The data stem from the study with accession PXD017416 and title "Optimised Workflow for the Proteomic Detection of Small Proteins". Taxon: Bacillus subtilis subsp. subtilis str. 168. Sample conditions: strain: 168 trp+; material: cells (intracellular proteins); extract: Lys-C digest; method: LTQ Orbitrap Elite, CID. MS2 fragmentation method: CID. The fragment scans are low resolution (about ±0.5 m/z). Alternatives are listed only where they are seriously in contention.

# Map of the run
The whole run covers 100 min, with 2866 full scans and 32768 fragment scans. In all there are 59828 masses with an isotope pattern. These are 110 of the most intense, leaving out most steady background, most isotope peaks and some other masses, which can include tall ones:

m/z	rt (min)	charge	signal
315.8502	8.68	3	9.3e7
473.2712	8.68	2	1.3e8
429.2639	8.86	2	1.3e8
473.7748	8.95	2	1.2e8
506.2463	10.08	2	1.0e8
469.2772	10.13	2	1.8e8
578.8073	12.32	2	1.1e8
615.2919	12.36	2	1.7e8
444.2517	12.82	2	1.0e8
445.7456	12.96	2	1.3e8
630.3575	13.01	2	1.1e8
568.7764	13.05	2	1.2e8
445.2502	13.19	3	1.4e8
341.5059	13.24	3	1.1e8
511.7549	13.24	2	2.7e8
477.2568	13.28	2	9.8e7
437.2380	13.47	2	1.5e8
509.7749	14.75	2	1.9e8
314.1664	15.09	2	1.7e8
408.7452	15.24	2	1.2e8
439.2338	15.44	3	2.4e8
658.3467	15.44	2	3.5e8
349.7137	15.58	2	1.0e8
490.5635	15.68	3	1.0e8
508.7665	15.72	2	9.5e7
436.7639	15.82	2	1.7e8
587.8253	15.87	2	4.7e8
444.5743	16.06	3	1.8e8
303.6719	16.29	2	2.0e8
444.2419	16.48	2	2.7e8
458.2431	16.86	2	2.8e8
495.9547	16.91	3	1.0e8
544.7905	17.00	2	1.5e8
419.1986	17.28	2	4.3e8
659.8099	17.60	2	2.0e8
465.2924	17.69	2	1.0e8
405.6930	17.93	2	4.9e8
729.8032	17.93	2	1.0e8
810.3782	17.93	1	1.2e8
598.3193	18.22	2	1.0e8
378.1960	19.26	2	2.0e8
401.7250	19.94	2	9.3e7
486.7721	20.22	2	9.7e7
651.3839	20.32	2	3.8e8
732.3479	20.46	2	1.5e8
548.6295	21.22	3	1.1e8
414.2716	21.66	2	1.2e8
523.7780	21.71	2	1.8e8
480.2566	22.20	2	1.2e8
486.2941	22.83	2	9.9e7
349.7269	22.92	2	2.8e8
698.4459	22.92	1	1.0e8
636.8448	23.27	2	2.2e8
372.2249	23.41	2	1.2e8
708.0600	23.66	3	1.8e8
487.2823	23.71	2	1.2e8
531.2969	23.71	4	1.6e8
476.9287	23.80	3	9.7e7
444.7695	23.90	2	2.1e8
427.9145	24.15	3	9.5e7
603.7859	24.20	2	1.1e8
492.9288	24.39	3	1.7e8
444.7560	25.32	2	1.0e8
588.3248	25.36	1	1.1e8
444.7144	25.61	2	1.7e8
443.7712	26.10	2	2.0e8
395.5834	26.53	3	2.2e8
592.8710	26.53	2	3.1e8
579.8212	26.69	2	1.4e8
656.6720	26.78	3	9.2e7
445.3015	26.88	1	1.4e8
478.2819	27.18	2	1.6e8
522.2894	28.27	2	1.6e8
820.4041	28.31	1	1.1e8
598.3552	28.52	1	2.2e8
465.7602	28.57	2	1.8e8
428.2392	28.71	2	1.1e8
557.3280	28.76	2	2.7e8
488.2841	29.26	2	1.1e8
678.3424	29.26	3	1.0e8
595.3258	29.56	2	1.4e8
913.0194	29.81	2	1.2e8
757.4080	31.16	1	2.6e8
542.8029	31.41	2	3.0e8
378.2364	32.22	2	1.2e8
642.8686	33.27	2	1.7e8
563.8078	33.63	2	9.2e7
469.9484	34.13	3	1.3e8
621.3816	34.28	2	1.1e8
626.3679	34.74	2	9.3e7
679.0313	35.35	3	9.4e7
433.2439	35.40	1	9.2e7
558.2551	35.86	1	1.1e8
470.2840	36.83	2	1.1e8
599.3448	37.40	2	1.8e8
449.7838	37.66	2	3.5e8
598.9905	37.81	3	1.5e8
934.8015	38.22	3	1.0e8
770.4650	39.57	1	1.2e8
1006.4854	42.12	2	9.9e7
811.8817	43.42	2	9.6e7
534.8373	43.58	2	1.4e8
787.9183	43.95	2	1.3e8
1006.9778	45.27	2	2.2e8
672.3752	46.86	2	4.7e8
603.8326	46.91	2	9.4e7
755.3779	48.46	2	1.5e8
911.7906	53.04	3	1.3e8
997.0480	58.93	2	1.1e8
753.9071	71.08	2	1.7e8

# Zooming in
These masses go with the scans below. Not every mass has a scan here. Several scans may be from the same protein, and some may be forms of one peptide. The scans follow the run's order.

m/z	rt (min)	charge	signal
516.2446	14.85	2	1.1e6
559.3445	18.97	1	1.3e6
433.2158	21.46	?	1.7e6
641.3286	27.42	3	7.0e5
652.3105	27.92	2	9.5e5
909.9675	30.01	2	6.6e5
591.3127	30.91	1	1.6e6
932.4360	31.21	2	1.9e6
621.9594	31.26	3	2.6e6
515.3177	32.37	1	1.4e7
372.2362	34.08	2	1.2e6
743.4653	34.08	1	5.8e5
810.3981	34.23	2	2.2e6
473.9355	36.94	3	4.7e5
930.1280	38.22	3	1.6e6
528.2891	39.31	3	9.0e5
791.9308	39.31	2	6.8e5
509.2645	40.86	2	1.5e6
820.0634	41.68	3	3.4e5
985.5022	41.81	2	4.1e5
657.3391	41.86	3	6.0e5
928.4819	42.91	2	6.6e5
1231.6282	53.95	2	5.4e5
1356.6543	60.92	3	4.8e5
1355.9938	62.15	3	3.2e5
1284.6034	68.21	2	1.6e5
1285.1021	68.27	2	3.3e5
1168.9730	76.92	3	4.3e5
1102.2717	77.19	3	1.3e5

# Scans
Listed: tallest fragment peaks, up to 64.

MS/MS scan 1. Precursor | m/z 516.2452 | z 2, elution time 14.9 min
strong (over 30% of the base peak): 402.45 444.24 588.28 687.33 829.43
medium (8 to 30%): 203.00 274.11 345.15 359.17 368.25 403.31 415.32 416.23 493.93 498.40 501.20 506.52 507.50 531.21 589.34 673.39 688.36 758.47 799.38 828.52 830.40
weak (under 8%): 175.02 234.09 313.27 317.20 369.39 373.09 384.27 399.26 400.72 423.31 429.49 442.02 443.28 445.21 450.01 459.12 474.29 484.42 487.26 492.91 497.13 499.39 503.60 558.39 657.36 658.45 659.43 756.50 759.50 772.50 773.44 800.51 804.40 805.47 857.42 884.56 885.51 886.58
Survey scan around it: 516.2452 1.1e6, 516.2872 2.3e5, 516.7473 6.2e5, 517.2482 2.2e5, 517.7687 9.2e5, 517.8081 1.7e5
Peptide call: AMAAVGGDPDK (99%)
Peak identities:
175.02	a2
203.00	b2
274.11	b3
317.20	a4
345.15	b4
359.17	y3
415.32	y9 2+
416.23	a5
444.24	b5
445.21	b5 M+1
474.29	y4
501.20	b6
507.50	prec-H2O 2+
531.21	y5
558.39	b7
588.28	y6
589.34	y6 M+1
673.39	b8
687.33	y7
688.36	y7 M+1
758.47	y8
759.50	y8 M+1
829.43	y9
830.40	y9 M+1
857.42	a10

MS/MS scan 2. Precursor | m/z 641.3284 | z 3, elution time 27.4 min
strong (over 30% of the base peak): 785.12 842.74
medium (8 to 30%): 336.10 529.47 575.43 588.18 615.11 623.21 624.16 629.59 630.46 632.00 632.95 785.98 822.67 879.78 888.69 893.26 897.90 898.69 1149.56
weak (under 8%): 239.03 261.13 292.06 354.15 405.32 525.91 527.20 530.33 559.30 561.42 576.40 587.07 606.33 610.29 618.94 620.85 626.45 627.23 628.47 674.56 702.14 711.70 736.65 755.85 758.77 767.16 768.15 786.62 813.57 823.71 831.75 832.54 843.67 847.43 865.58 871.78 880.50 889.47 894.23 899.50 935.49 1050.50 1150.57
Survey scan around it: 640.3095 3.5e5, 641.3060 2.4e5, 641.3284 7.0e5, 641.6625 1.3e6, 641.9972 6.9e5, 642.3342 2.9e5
Peptide call: HTDPAEVDNIRTALQNK (99%)
Peak identities:
239.03	b2
261.13	y2
336.10	b3-H2O
354.15	b3
529.47	y9 2+
623.21	a6
674.56	y6
736.65	y13 2+
785.12	y14 2+
822.67	b15-H2O 2+
842.74	y15 2+
879.78	b16-H2O 2+ or b16-NH3 2+
888.69	b16 2+
893.26	y16 2+

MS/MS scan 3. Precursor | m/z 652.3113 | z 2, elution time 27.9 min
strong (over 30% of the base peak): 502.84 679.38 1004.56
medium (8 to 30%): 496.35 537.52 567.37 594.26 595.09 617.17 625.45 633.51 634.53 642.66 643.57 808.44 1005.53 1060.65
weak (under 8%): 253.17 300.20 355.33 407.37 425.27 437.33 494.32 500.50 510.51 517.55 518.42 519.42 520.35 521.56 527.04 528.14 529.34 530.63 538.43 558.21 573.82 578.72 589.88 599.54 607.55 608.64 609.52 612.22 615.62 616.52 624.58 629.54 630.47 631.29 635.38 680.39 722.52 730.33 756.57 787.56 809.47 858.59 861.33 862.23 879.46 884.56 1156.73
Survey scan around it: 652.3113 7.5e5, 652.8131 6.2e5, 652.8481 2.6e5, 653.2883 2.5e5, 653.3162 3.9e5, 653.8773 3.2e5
Peptide call: GLEPVEPREDY (98%)
Peak identities:
300.20	b3
496.35	b5
502.84	y8 2+
567.37	y9 2+
625.45	b6
643.57	prec-H2O 2+
679.38	y5
680.39	y5 M+1
722.52	b7
808.44	y6
809.47	y6 M+1
1004.56	y8
1005.53	y8 M+1

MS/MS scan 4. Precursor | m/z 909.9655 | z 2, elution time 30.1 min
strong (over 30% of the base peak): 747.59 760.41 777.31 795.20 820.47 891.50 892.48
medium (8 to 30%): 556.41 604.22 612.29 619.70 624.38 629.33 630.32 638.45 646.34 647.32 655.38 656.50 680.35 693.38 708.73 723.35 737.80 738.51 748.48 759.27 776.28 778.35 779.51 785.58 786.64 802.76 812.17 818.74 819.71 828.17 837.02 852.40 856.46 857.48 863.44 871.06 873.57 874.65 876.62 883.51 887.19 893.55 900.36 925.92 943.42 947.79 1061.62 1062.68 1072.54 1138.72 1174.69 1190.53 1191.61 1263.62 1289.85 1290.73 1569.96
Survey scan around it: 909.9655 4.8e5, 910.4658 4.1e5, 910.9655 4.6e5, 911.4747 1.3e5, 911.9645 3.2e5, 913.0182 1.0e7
Peptide call: TEIGEVENAEPYIRAK (99%)
Peak identities:
629.33	b6
738.51	y13 2+
747.59	y6
748.48	y6 M+1
795.20	y14 2+
876.62	y7
943.42	b9
947.79	y8
1061.62	y9
1072.54	b10
1190.53	y10
1191.61	y10 M+1
1289.85	y11
1290.73	y11 M+1

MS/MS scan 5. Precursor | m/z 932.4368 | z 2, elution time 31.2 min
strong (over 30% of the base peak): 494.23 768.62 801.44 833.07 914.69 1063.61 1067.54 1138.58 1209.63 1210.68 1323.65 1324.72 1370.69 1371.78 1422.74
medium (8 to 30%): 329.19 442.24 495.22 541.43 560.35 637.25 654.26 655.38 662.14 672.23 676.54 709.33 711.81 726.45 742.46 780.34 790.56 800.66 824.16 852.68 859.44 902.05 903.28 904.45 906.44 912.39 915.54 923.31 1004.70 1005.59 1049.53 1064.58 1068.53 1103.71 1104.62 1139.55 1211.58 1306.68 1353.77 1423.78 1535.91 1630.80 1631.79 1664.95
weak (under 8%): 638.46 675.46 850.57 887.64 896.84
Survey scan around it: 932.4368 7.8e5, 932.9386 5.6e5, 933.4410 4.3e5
Peptide call: AQELVNAAHEFC[Carbamidomethyl]PYSK (99%)
Peak identities:
329.19	b3
442.24	b4
494.23	y4
495.22	y4 M+1
541.43	b5
637.25	y5-NH3 or b6-H2O
654.26	y5
655.38	b6
709.33	b7-NH3
711.81	y12 2+
726.45	b7
768.62	y13 2+
801.44	y6
833.07	y14 2+
850.57	b15-H2O 2+
859.44	b15 2+
896.84	y15 2+
912.39	y7-H2O
923.31	prec-H2O 2+
1049.53	y8-H2O
1063.61	b10
1064.58	b10 M+1
1067.54	y8
1068.53	y8 M+1
1138.58	y9
1139.55	y9 M+1
1209.63	y10
1210.68	b11
1211.58	b11 M+1
1306.68	y11-NH3
1323.65	y11
1324.72	y11 M+1
1370.69	b12
1371.78	b12 M+1
1422.74	y12
1423.78	y12 M+1
1535.91	y13
1630.80	b14
1631.79	b14 M+1
1664.95	y14

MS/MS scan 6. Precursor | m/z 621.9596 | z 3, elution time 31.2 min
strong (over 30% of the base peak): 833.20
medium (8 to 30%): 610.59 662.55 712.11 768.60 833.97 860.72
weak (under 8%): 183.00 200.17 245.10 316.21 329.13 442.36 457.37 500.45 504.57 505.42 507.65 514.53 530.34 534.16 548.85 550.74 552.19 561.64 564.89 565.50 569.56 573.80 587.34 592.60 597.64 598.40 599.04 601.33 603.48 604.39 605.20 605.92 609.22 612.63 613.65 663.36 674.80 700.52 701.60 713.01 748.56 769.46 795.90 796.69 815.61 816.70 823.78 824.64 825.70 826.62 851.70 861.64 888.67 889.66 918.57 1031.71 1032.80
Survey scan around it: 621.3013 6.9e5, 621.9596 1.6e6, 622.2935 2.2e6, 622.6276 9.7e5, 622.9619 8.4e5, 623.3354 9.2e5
The same neutral mass as scan 5, at another charge and at about the same time. The peaks in common include scan 5's b3, y12 2+, y13 2+ and y14 2+.
Peptide call: AQELVNAAHEFC[Carbamidomethyl]PYSK (99%)
Peak identities:
200.17	b2
329.13	b3
534.16	y8 2+
598.40	y15 3+
662.55	y11 2+
712.11	y12 2+
768.60	y13 2+
833.20	y14 2+

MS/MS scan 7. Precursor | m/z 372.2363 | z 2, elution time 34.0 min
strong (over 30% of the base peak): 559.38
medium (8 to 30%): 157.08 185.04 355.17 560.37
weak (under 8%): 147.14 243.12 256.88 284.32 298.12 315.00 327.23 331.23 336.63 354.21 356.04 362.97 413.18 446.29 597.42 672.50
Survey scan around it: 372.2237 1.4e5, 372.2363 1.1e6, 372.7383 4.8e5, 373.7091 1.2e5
Peptide call: ALLDAIK (98%)
Peak identities:
147.14	y1
157.08	a2
185.04	b2
298.12	b3
331.23	y3
446.29	y4
559.38	y5
560.37	y5 M+1
597.42	b6

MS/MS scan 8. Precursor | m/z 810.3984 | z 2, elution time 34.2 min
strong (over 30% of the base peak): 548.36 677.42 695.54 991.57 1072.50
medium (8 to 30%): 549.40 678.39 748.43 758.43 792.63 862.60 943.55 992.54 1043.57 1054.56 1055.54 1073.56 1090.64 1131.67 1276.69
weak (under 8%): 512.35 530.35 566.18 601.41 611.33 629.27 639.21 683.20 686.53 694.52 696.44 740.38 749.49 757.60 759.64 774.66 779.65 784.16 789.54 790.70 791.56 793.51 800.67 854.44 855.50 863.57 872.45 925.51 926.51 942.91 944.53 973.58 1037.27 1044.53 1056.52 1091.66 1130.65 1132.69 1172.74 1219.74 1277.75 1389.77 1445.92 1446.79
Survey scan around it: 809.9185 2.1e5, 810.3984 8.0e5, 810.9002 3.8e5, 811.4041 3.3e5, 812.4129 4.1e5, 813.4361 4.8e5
Relative to scan 4, this peptide measures about 199.13 Da lighter. Shared peaks include that scan's b9 and b10. Shifted by that mass: scan 4's y6 to 548.36 (y4 here), y7 to 677.42 (y5 here), y8 to 748.43 (y6 here), y9 to 862.60 (y7 here), y10 to 991.57 (y8 here).
Peptide call: TEIGEVENAEPYIR (99%)
Peak identities:
512.35	b5-H2O
548.36	y4
549.40	y4 M+1
601.41	a6
611.33	b6-H2O
677.42	y5
678.39	y5 M+1
695.54	y12 2+
740.38	b7-H2O
748.43	y6
749.49	y6 M+1
758.43	b7
854.44	b8-H2O
855.50	b8-NH3
862.60	y7
863.57	y7 M+1
872.45	b8
925.51	b9-H2O
926.51	b9-NH3
943.55	b9
944.53	b9 M+1
973.58	y8-H2O
991.57	y8
992.54	y8 M+1
1054.56	b10-H2O
1055.54	b10-NH3
1056.52	b10-NH3 M+1
1072.50	b10
1090.64	y9
1091.66	y9 M+1
1219.74	y10
1276.69	y11
1277.75	y11 M+1
1389.77	y12

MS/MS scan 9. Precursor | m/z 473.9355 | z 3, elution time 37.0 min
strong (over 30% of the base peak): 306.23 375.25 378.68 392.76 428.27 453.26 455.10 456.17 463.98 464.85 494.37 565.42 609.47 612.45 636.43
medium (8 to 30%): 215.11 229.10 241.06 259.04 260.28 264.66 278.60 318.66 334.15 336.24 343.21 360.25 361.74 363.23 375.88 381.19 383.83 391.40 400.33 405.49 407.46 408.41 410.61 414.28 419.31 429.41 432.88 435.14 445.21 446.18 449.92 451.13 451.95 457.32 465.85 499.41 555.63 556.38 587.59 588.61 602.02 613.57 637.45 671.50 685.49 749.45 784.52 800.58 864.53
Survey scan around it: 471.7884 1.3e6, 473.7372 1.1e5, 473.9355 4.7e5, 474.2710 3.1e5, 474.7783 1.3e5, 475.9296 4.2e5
Peptide call: SNRVVDLAAYIAK (99%)
Peak identities:
318.66	y6 2+
336.24	b6 2+
375.25	y7 2+
392.76	b7 2+
428.27	b8 2+
432.88	y8 2+
463.98	b9 2+
494.37	y4
556.38	b5
565.42	y5
602.02	b11 2+
636.43	y6
749.45	y7
784.52	b7
864.53	y8

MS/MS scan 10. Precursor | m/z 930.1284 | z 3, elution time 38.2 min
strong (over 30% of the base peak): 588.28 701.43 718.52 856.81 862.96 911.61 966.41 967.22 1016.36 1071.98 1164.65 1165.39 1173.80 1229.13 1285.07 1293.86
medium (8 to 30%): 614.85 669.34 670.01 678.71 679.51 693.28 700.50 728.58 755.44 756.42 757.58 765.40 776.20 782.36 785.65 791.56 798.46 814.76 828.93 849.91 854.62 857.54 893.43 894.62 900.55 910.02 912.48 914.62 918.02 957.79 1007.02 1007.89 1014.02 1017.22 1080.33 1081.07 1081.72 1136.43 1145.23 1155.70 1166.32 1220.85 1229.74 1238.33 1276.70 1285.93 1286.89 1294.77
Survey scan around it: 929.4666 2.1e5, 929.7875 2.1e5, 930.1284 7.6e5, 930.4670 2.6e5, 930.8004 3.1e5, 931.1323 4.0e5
Peptide call: no confident match

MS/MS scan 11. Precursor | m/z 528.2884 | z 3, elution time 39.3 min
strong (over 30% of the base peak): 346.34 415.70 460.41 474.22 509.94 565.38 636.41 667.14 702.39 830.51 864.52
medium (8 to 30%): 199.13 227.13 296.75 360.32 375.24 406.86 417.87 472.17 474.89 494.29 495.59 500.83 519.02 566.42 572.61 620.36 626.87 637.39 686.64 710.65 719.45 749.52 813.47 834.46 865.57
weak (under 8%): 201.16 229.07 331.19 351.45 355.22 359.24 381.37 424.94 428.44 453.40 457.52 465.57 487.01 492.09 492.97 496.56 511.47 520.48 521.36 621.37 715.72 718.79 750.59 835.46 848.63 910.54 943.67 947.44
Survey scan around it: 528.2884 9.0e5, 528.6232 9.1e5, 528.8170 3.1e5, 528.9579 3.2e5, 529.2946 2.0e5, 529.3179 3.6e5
Relative to scan 9, the neutral mass is about 163.06 Da heavier. The peaks in common include scan 9's y4, y5, y6, y7, y7 2+ and y8. Moved by the same mass, divided by the ion's charge: scan 9's b5 to 719.45 (b6 here), b6 2+ to 417.87 (b7 2+ here), b7 to 947.44 (b8 here), b8 2+ to 509.94 (b9 2+ here).
Peptide call: YSNRVVDLAAYIAK (99%)
Peak identities:
201.16	y2-NH3
331.19	y3
360.32	b6 2+
375.24	y7 2+
417.87	b7 2+
474.22	b8 2+ or y13 3+
494.29	y4
500.83	b9-H2O 2+
509.94	b9 2+
565.38	y5
566.42	y5 M+1
620.36	b5
621.37	b5 M+1
626.87	b11 2+
636.41	y6
637.39	y6 M+1
667.14	y12 2+
702.39	b6-NH3
710.65	y13 2+
719.45	b6
749.52	y7
750.59	y7 M+1
834.46	b7
835.46	b7 M+1
864.52	y8
865.57	y8 M+1
947.44	b8

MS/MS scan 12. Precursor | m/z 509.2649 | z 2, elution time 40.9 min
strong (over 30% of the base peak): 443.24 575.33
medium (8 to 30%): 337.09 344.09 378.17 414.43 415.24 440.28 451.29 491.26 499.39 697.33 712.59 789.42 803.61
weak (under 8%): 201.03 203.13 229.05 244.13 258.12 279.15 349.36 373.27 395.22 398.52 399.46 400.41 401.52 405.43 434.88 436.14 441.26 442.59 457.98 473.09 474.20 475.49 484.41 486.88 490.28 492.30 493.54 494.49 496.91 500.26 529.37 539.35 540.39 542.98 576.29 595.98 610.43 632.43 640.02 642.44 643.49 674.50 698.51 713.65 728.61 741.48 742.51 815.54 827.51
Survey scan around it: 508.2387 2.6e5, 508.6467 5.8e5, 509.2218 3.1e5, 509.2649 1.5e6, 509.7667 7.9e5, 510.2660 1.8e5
Peptide call: DIDVPFKPS (99%)
Peak identities:
203.13	y2
229.05	b2
344.09	b3
415.24	a4
443.24	b4
575.33	y5
576.29	y5 M+1
674.50	y6
789.42	y7
815.54	b7

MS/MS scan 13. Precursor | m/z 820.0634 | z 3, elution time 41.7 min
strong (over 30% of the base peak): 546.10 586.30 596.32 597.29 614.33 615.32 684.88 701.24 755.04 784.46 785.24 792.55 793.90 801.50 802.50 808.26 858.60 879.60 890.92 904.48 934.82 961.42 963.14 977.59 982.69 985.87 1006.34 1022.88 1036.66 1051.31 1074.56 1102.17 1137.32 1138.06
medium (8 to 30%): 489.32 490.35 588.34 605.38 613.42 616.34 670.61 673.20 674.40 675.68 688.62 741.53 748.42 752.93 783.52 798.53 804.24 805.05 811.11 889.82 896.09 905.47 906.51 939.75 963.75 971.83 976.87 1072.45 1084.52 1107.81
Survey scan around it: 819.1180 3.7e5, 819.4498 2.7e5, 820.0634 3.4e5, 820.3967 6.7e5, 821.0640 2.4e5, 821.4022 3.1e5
Peptide call: ALAMTTDC[Carbamidomethyl]NARYLYLDPEVGGK (90%)
Peak identities:
489.32	y5
586.30	y6
684.88	b12 2+
701.24	y7
879.60	b15 2+
977.59	y9
985.87	y17 2+ or b17 2+
1036.66	y18 2+
1102.17	y19 2+

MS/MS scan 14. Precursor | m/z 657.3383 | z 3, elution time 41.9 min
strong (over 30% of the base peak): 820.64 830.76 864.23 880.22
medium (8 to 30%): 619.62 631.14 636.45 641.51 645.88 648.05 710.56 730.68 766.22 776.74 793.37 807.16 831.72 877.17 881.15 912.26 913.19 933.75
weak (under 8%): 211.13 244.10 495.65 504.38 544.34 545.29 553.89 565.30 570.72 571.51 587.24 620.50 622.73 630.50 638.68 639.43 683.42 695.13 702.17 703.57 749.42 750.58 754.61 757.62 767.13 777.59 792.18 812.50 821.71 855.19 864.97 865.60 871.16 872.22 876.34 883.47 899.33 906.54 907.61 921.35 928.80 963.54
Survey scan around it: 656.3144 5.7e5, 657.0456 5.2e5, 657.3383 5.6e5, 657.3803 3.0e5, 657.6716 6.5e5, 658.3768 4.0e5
Against scan 11, the neutral mass is about 387.15 Da heavier. Shared peaks include scan 11's y5, y6, y7 and y13 2+. Moved by the same mass, divided by the ion's charge: that scan's b6 2+ to 553.89 (b10 2+ here), b9 2+ to 703.57 (b13 2+ here).
Peptide call: NESGYSNRVVDLAAYIAK (99%)
Peak identities:
244.10	b2
504.38	b9 2+
553.89	b10 2+
565.30	y5
619.62	y17 3+
636.45	y6
703.57	b13 2+
710.56	y13 2+
749.42	y7
792.18	y14 2+
820.64	y15 2+ or b15 2+
864.23	y16 2+
877.17	b16 2+
912.26	b17 2+
963.54	y9

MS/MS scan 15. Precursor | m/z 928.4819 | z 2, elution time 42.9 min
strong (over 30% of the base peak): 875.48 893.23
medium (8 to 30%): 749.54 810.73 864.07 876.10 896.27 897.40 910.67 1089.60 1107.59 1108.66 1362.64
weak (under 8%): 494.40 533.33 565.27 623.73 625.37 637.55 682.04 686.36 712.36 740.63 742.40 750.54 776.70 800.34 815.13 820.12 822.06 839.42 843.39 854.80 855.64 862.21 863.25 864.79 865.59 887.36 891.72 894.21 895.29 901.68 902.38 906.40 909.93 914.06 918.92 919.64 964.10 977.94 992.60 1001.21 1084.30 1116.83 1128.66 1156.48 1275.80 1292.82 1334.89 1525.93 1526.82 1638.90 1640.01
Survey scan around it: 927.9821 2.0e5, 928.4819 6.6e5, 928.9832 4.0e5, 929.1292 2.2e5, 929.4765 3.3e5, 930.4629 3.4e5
Compared with scan 14, this peptide measures about 114.04 Da lighter. Recurring here: that scan's y5, y7 and y16 2+.
Peptide call: ESGYSNRVVDLAAYIAK (99%)
Peak identities:
494.40	y4
565.27	y5
749.54	y7
750.54	y7 M+1
864.07	y16 2+
875.48	b8-H2O
893.23	b8
894.21	b8 M+1
919.64	prec-H2O 2+
992.60	b9
1089.60	b10-H2O
1107.59	b10
1108.66	b10 M+1
1362.64	b13
1525.93	b14
1526.82	b14 M+1
1638.90	b15

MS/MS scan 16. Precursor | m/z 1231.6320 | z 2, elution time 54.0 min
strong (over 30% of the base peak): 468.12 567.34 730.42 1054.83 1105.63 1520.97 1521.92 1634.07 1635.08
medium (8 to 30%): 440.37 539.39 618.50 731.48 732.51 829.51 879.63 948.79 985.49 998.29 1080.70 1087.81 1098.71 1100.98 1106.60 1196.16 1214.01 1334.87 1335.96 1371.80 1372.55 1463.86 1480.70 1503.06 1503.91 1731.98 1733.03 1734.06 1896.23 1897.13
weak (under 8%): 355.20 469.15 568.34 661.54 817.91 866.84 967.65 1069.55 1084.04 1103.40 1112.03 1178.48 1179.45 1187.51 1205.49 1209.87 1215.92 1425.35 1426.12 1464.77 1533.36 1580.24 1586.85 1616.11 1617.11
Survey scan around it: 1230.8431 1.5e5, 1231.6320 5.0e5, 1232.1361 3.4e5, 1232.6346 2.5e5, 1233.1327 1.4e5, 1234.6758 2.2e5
Peptide call: [Gln->pyro-Glu]-QAGDLVYVIGETKPEFAGSELQK (99%)
Peak identities:
355.20	b4
440.37	a5
468.12	b5
469.15	b5 M+1
539.39	a6
567.34	b6
568.34	b6 M+1
661.54	y6
730.42	b7
731.48	b7 M+1
732.51	y7
829.51	b8
879.63	y8
948.79	y17 2+
998.29	y18 2+
1054.83	y19 2+
1103.40	y20-H2O 2+
1105.63	y10
1106.60	y10 M+1
1334.87	y12
1335.96	y12 M+1
1463.86	y13
1464.77	y13 M+1
1503.91	y14-NH3
1520.97	y14
1521.92	y14 M+1
1634.07	y15
1635.08	y15 M+1
1733.03	y16
1734.06	y16 M+1
1896.23	y17
1897.13	y17 M+1

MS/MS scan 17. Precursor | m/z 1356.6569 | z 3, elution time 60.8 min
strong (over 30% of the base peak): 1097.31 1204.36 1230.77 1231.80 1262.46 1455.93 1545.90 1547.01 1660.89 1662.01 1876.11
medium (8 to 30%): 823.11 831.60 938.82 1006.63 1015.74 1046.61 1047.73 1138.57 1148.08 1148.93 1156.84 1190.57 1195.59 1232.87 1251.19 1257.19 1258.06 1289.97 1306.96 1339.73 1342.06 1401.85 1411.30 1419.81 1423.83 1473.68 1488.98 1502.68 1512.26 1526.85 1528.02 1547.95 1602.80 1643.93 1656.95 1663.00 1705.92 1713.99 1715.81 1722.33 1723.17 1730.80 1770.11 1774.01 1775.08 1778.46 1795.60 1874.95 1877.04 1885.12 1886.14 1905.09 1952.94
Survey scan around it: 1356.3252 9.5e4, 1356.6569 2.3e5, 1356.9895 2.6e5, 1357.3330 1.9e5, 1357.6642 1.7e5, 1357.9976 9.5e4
Peptide call: GLEPVEPREDYGIAEN[Deamidated]FLYTLN[Deamidated]GEEPSPIEVEAFNK (75%)
Peak identities:
1046.61	y9
1047.73	y9 M+1
1148.08	b20 2+
1230.77	y11
1231.80	y11 M+1
1262.46	b22 2+
1419.81	b25 2+
1455.93	b13
1473.68	y26 2+
1488.98	y13
1526.85	b14
1528.02	b14 M+1
1545.90	y14
1547.01	y14 M+1
1660.89	y15
1662.01	y15 M+1
1730.80	b31 2+
1774.01	y16
1775.08	y16 M+1
1795.60	b32 2+
1874.95	y17
1876.11	y17 M+1
1885.12	y33 2+

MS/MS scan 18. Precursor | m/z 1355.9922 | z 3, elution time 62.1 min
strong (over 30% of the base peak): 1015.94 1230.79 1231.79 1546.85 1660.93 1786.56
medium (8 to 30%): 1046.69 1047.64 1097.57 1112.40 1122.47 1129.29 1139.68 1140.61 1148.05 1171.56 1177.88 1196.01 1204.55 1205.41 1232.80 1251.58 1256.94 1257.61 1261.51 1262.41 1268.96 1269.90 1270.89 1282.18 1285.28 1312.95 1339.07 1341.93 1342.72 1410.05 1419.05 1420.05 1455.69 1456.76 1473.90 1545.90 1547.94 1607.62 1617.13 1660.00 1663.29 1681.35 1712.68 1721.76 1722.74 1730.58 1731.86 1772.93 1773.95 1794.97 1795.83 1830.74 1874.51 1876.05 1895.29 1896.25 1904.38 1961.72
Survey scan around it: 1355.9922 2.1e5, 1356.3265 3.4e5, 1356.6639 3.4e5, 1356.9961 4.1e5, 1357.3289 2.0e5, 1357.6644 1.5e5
Peptide call: GLEPVEPREDYGIAENFLYTLNGEEPSPIEVEAFNK (90%)
Peak identities:
1015.94	b18 2+
1046.69	y9
1047.64	y9 M+1
1204.55	b21 2+
1230.79	y11
1231.79	y11 M+1
1261.51	b22 2+
1419.05	b25 2+
1545.90	y14
1546.85	y14 M+1
1660.00	y15
1772.93	y16
1773.95	y16 M+1

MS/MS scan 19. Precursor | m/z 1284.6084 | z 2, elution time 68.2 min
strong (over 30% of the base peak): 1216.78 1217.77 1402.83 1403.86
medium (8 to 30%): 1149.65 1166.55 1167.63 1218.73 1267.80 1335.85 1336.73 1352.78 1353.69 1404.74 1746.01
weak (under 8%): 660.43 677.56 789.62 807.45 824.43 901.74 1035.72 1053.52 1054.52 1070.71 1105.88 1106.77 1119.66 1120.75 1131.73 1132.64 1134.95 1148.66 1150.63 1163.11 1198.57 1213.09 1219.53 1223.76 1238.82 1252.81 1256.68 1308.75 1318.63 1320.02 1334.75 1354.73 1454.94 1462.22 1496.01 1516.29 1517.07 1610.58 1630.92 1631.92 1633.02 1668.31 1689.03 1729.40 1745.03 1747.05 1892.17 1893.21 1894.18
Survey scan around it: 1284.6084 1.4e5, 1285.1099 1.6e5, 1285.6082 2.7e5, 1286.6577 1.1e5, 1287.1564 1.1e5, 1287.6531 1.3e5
Peptide call: DGQNVYFNDIWPSMDEINALVK (90%)
Peak identities:
660.43	b6-NH3
677.56	b6
807.45	b7-NH3
824.43	b7
901.74	y8
1035.72	b9-H2O
1053.52	b9
1054.52	b9 M+1
1119.66	y10
1120.75	y10 M+1
1148.66	b10-H2O
1149.65	b10-NH3
1150.63	b10-NH3 M+1
1166.55	b10
1167.63	b10 M+1
1216.78	y11
1217.77	y11 M+1
1334.75	b11-H2O
1335.85	b11-NH3
1336.73	b11-NH3 M+1
1352.78	b11
1402.83	y12
1630.92	y14
1631.92	y14 M+1
1745.03	y15
1892.17	y16
1893.21	y16 M+1

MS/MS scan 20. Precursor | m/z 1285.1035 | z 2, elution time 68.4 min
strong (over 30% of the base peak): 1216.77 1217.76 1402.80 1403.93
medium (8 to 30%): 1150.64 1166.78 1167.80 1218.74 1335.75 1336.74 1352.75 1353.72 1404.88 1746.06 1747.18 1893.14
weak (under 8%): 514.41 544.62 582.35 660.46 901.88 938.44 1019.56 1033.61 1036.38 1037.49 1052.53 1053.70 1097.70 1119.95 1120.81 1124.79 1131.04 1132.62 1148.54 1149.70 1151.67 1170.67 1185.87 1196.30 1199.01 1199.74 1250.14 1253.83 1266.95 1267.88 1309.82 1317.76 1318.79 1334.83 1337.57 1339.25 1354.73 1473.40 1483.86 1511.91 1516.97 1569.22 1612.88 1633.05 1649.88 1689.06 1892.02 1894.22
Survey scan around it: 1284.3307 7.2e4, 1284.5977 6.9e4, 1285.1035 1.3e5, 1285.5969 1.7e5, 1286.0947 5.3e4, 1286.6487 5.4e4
Against scan 19, the neutral mass is about 0.99 Da heavier. Recurring here: scan 19's b9, b10 and b11.
Peptide call: DGQNVYFNDIWPSMDEIN[Deamidated]ALVK (75%)
Peak identities:
514.41	b5
660.46	b6-NH3
1033.61	y9
1053.70	b9
1120.81	y10
1149.70	b10-NH3
1166.78	b10
1167.80	b10 M+1
1217.76	y11
1218.74	y11 M+1
1334.83	b11-H2O
1335.75	b11-NH3
1336.74	b11-NH3 M+1
1352.75	b11
1403.93	y12
1404.88	y12 M+1
1516.97	y13
1649.88	b14-H2O
1746.06	y15
1747.18	y15 M+1
1893.14	y16
1894.22	y16 M+1

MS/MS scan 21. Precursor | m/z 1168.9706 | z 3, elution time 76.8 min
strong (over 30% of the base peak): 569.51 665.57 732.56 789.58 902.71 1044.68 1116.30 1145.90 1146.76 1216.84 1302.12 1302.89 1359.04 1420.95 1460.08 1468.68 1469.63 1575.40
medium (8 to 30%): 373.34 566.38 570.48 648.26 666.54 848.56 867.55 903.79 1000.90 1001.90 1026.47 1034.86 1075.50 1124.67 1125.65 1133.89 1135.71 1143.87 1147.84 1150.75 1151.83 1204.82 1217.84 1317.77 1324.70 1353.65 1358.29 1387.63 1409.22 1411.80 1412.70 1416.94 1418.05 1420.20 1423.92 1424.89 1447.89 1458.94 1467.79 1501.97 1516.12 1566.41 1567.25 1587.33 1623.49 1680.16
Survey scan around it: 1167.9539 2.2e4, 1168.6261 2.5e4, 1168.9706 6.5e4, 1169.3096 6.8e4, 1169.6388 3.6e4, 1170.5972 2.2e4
Peptide call: QAGVPIVPGSQGIIEN[Deamidated]VEEAVSLANEIGYPVIIK (25%) / QAGVPIVPGSQGIIENVEEAVSLANEIGYPVIIK isolated at M+1 (20%) / QAGVPIVPGSQ[Deamidated]GIIENVEEAVSLANEIGYPVIIK (15%) / Q[Deamidated]AGVPIVPGSQGIIENVEEAVSLANEIGYPVIIK (10%)
Peak identities for the first candidate:
373.34	y3
566.38	b6
569.51	y5
570.48	y5 M+1
665.57	b7
666.54	b7 M+1
732.56	y6
789.58	y7
902.71	y8
903.79	y8 M+1
1145.90	y10
1146.76	y10 M+1
1204.82	b13
1216.84	y11
1217.84	y11 M+1
1302.12	b26 2+
1317.77	b14
1359.04	b27 2+
1387.63	b28 2+
1416.94	y13
1418.05	y13 M+1
1420.95	y27 2+
1460.08	b29-H2O 2+
1468.68	b29 2+
1516.12	y14
1567.25	b31 2+ or y30-NH3 2+
1575.40	y30 2+
1623.49	b32 2+
1680.16	b33 2+ or y33-H2O 2+

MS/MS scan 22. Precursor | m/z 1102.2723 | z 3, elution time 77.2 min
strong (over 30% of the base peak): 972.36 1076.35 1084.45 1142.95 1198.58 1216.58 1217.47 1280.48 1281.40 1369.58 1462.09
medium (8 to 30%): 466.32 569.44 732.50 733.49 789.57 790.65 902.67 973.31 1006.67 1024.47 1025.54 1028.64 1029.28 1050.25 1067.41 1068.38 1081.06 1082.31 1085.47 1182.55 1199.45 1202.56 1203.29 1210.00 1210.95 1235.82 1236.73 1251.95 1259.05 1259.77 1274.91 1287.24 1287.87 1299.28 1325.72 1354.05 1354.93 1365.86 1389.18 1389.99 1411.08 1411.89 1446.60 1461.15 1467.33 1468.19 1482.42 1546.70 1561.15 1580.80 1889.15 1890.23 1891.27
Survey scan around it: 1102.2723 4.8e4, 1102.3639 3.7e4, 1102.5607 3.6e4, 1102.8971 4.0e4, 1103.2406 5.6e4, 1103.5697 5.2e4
Peptide call: GVPIVPGSQGIIENVEEAVSLANEIGYPVIIK (90%)
Peak identities:
466.32	b5
569.44	y5
732.50	y6
733.49	y6 M+1
789.57	y7
790.65	y7 M+1
902.67	y8
972.36	y18 2+
1081.06	b22 2+
1202.56	b24 2+
1216.58	y11
1217.47	y11 M+1
1235.82	y23 2+
1259.05	b25 2+
1287.24	b26 2+
1889.15	b19
1890.23	b19 M+1

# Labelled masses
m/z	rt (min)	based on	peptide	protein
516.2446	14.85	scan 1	AMAAVGGDPDK	citB
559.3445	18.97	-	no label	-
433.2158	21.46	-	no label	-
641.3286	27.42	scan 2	HTDPAEVDNIRTALQNK	pfyP
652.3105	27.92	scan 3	GLEPVEPREDY	citZ
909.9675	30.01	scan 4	TEIGEVENAEPYIRAK	citZ
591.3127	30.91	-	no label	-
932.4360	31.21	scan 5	AQELVNAAHEFC[Carbamidomethyl]PYSK	ohrB
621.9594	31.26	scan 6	AQELVNAAHEFC[Carbamidomethyl]PYSK	ohrB
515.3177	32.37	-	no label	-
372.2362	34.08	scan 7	ALLDAIK	purL
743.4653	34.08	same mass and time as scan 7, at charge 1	ALLDAIK	purL
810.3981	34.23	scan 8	TEIGEVENAEPYIR	citZ
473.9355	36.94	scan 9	SNRVVDLAAYIAK	gapA
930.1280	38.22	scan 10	no label	-
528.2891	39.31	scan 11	YSNRVVDLAAYIAK	gapA
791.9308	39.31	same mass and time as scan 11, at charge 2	YSNRVVDLAAYIAK	gapA
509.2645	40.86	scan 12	DIDVPFKPS	citB
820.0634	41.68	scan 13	ALAMTTDC[Carbamidomethyl]NARYLYLDPEVGGK	purL
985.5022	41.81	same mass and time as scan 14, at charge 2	NESGYSNRVVDLAAYIAK	gapA
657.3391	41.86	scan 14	NESGYSNRVVDLAAYIAK	gapA
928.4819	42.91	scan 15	ESGYSNRVVDLAAYIAK	gapA
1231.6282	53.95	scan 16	[Gln->pyro-Glu]-QAGDLVYVIGETKPEFAGSELQK	purL
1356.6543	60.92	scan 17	GLEPVEPREDYGIAEN[Deamidated]FLYTLN[Deamidated]GEEPSPIEVEAFNK (uncertain)	citZ, if the peptide is right
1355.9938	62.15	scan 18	GLEPVEPREDYGIAENFLYTLNGEEPSPIEVEAFNK	citZ
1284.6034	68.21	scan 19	DGQNVYFNDIWPSMDEINALVK	citB
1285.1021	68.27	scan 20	DGQNVYFNDIWPSMDEIN[Deamidated]ALVK (uncertain)	citB, if the peptide is right
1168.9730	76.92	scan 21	QAGVPIVPGSQGIIEN[Deamidated]VEEAVSLANEIGYPVIIK (only a guess)	accC1, if the peptide is right
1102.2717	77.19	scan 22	GVPIVPGSQGIIENVEEAVSLANEIGYPVIIK	accC1

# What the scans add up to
- Scans 1, 12 and 19: 3 peptides of Aconitate hydratase A (citB, P09339). These scans cover residues 83-91, 113-123 and 593-614 of its 909 residues. Scan 20 may belong here too.
- Scans 3, 4, 8 and 18: 4 peptides of Citrate synthase 2 (citZ, P39120). These scans cover residues 140-175 and 230-245 of its 372 residues. Scan 17 may belong here too.
- Scans 7, 13 and 16: 3 peptides of Phosphoribosylformylglycinamidine synthase subunit PurL (purL, P12042). These scans cover residues 457-478, 575-597 and 621-627 of its 742 residues.
- Scans 9, 11, 14 and 15: 4 peptides of Glyceraldehyde-3-phosphate dehydrogenase 1 (gapA, P09124). These scans cover residues 315-332 of its 335 residues.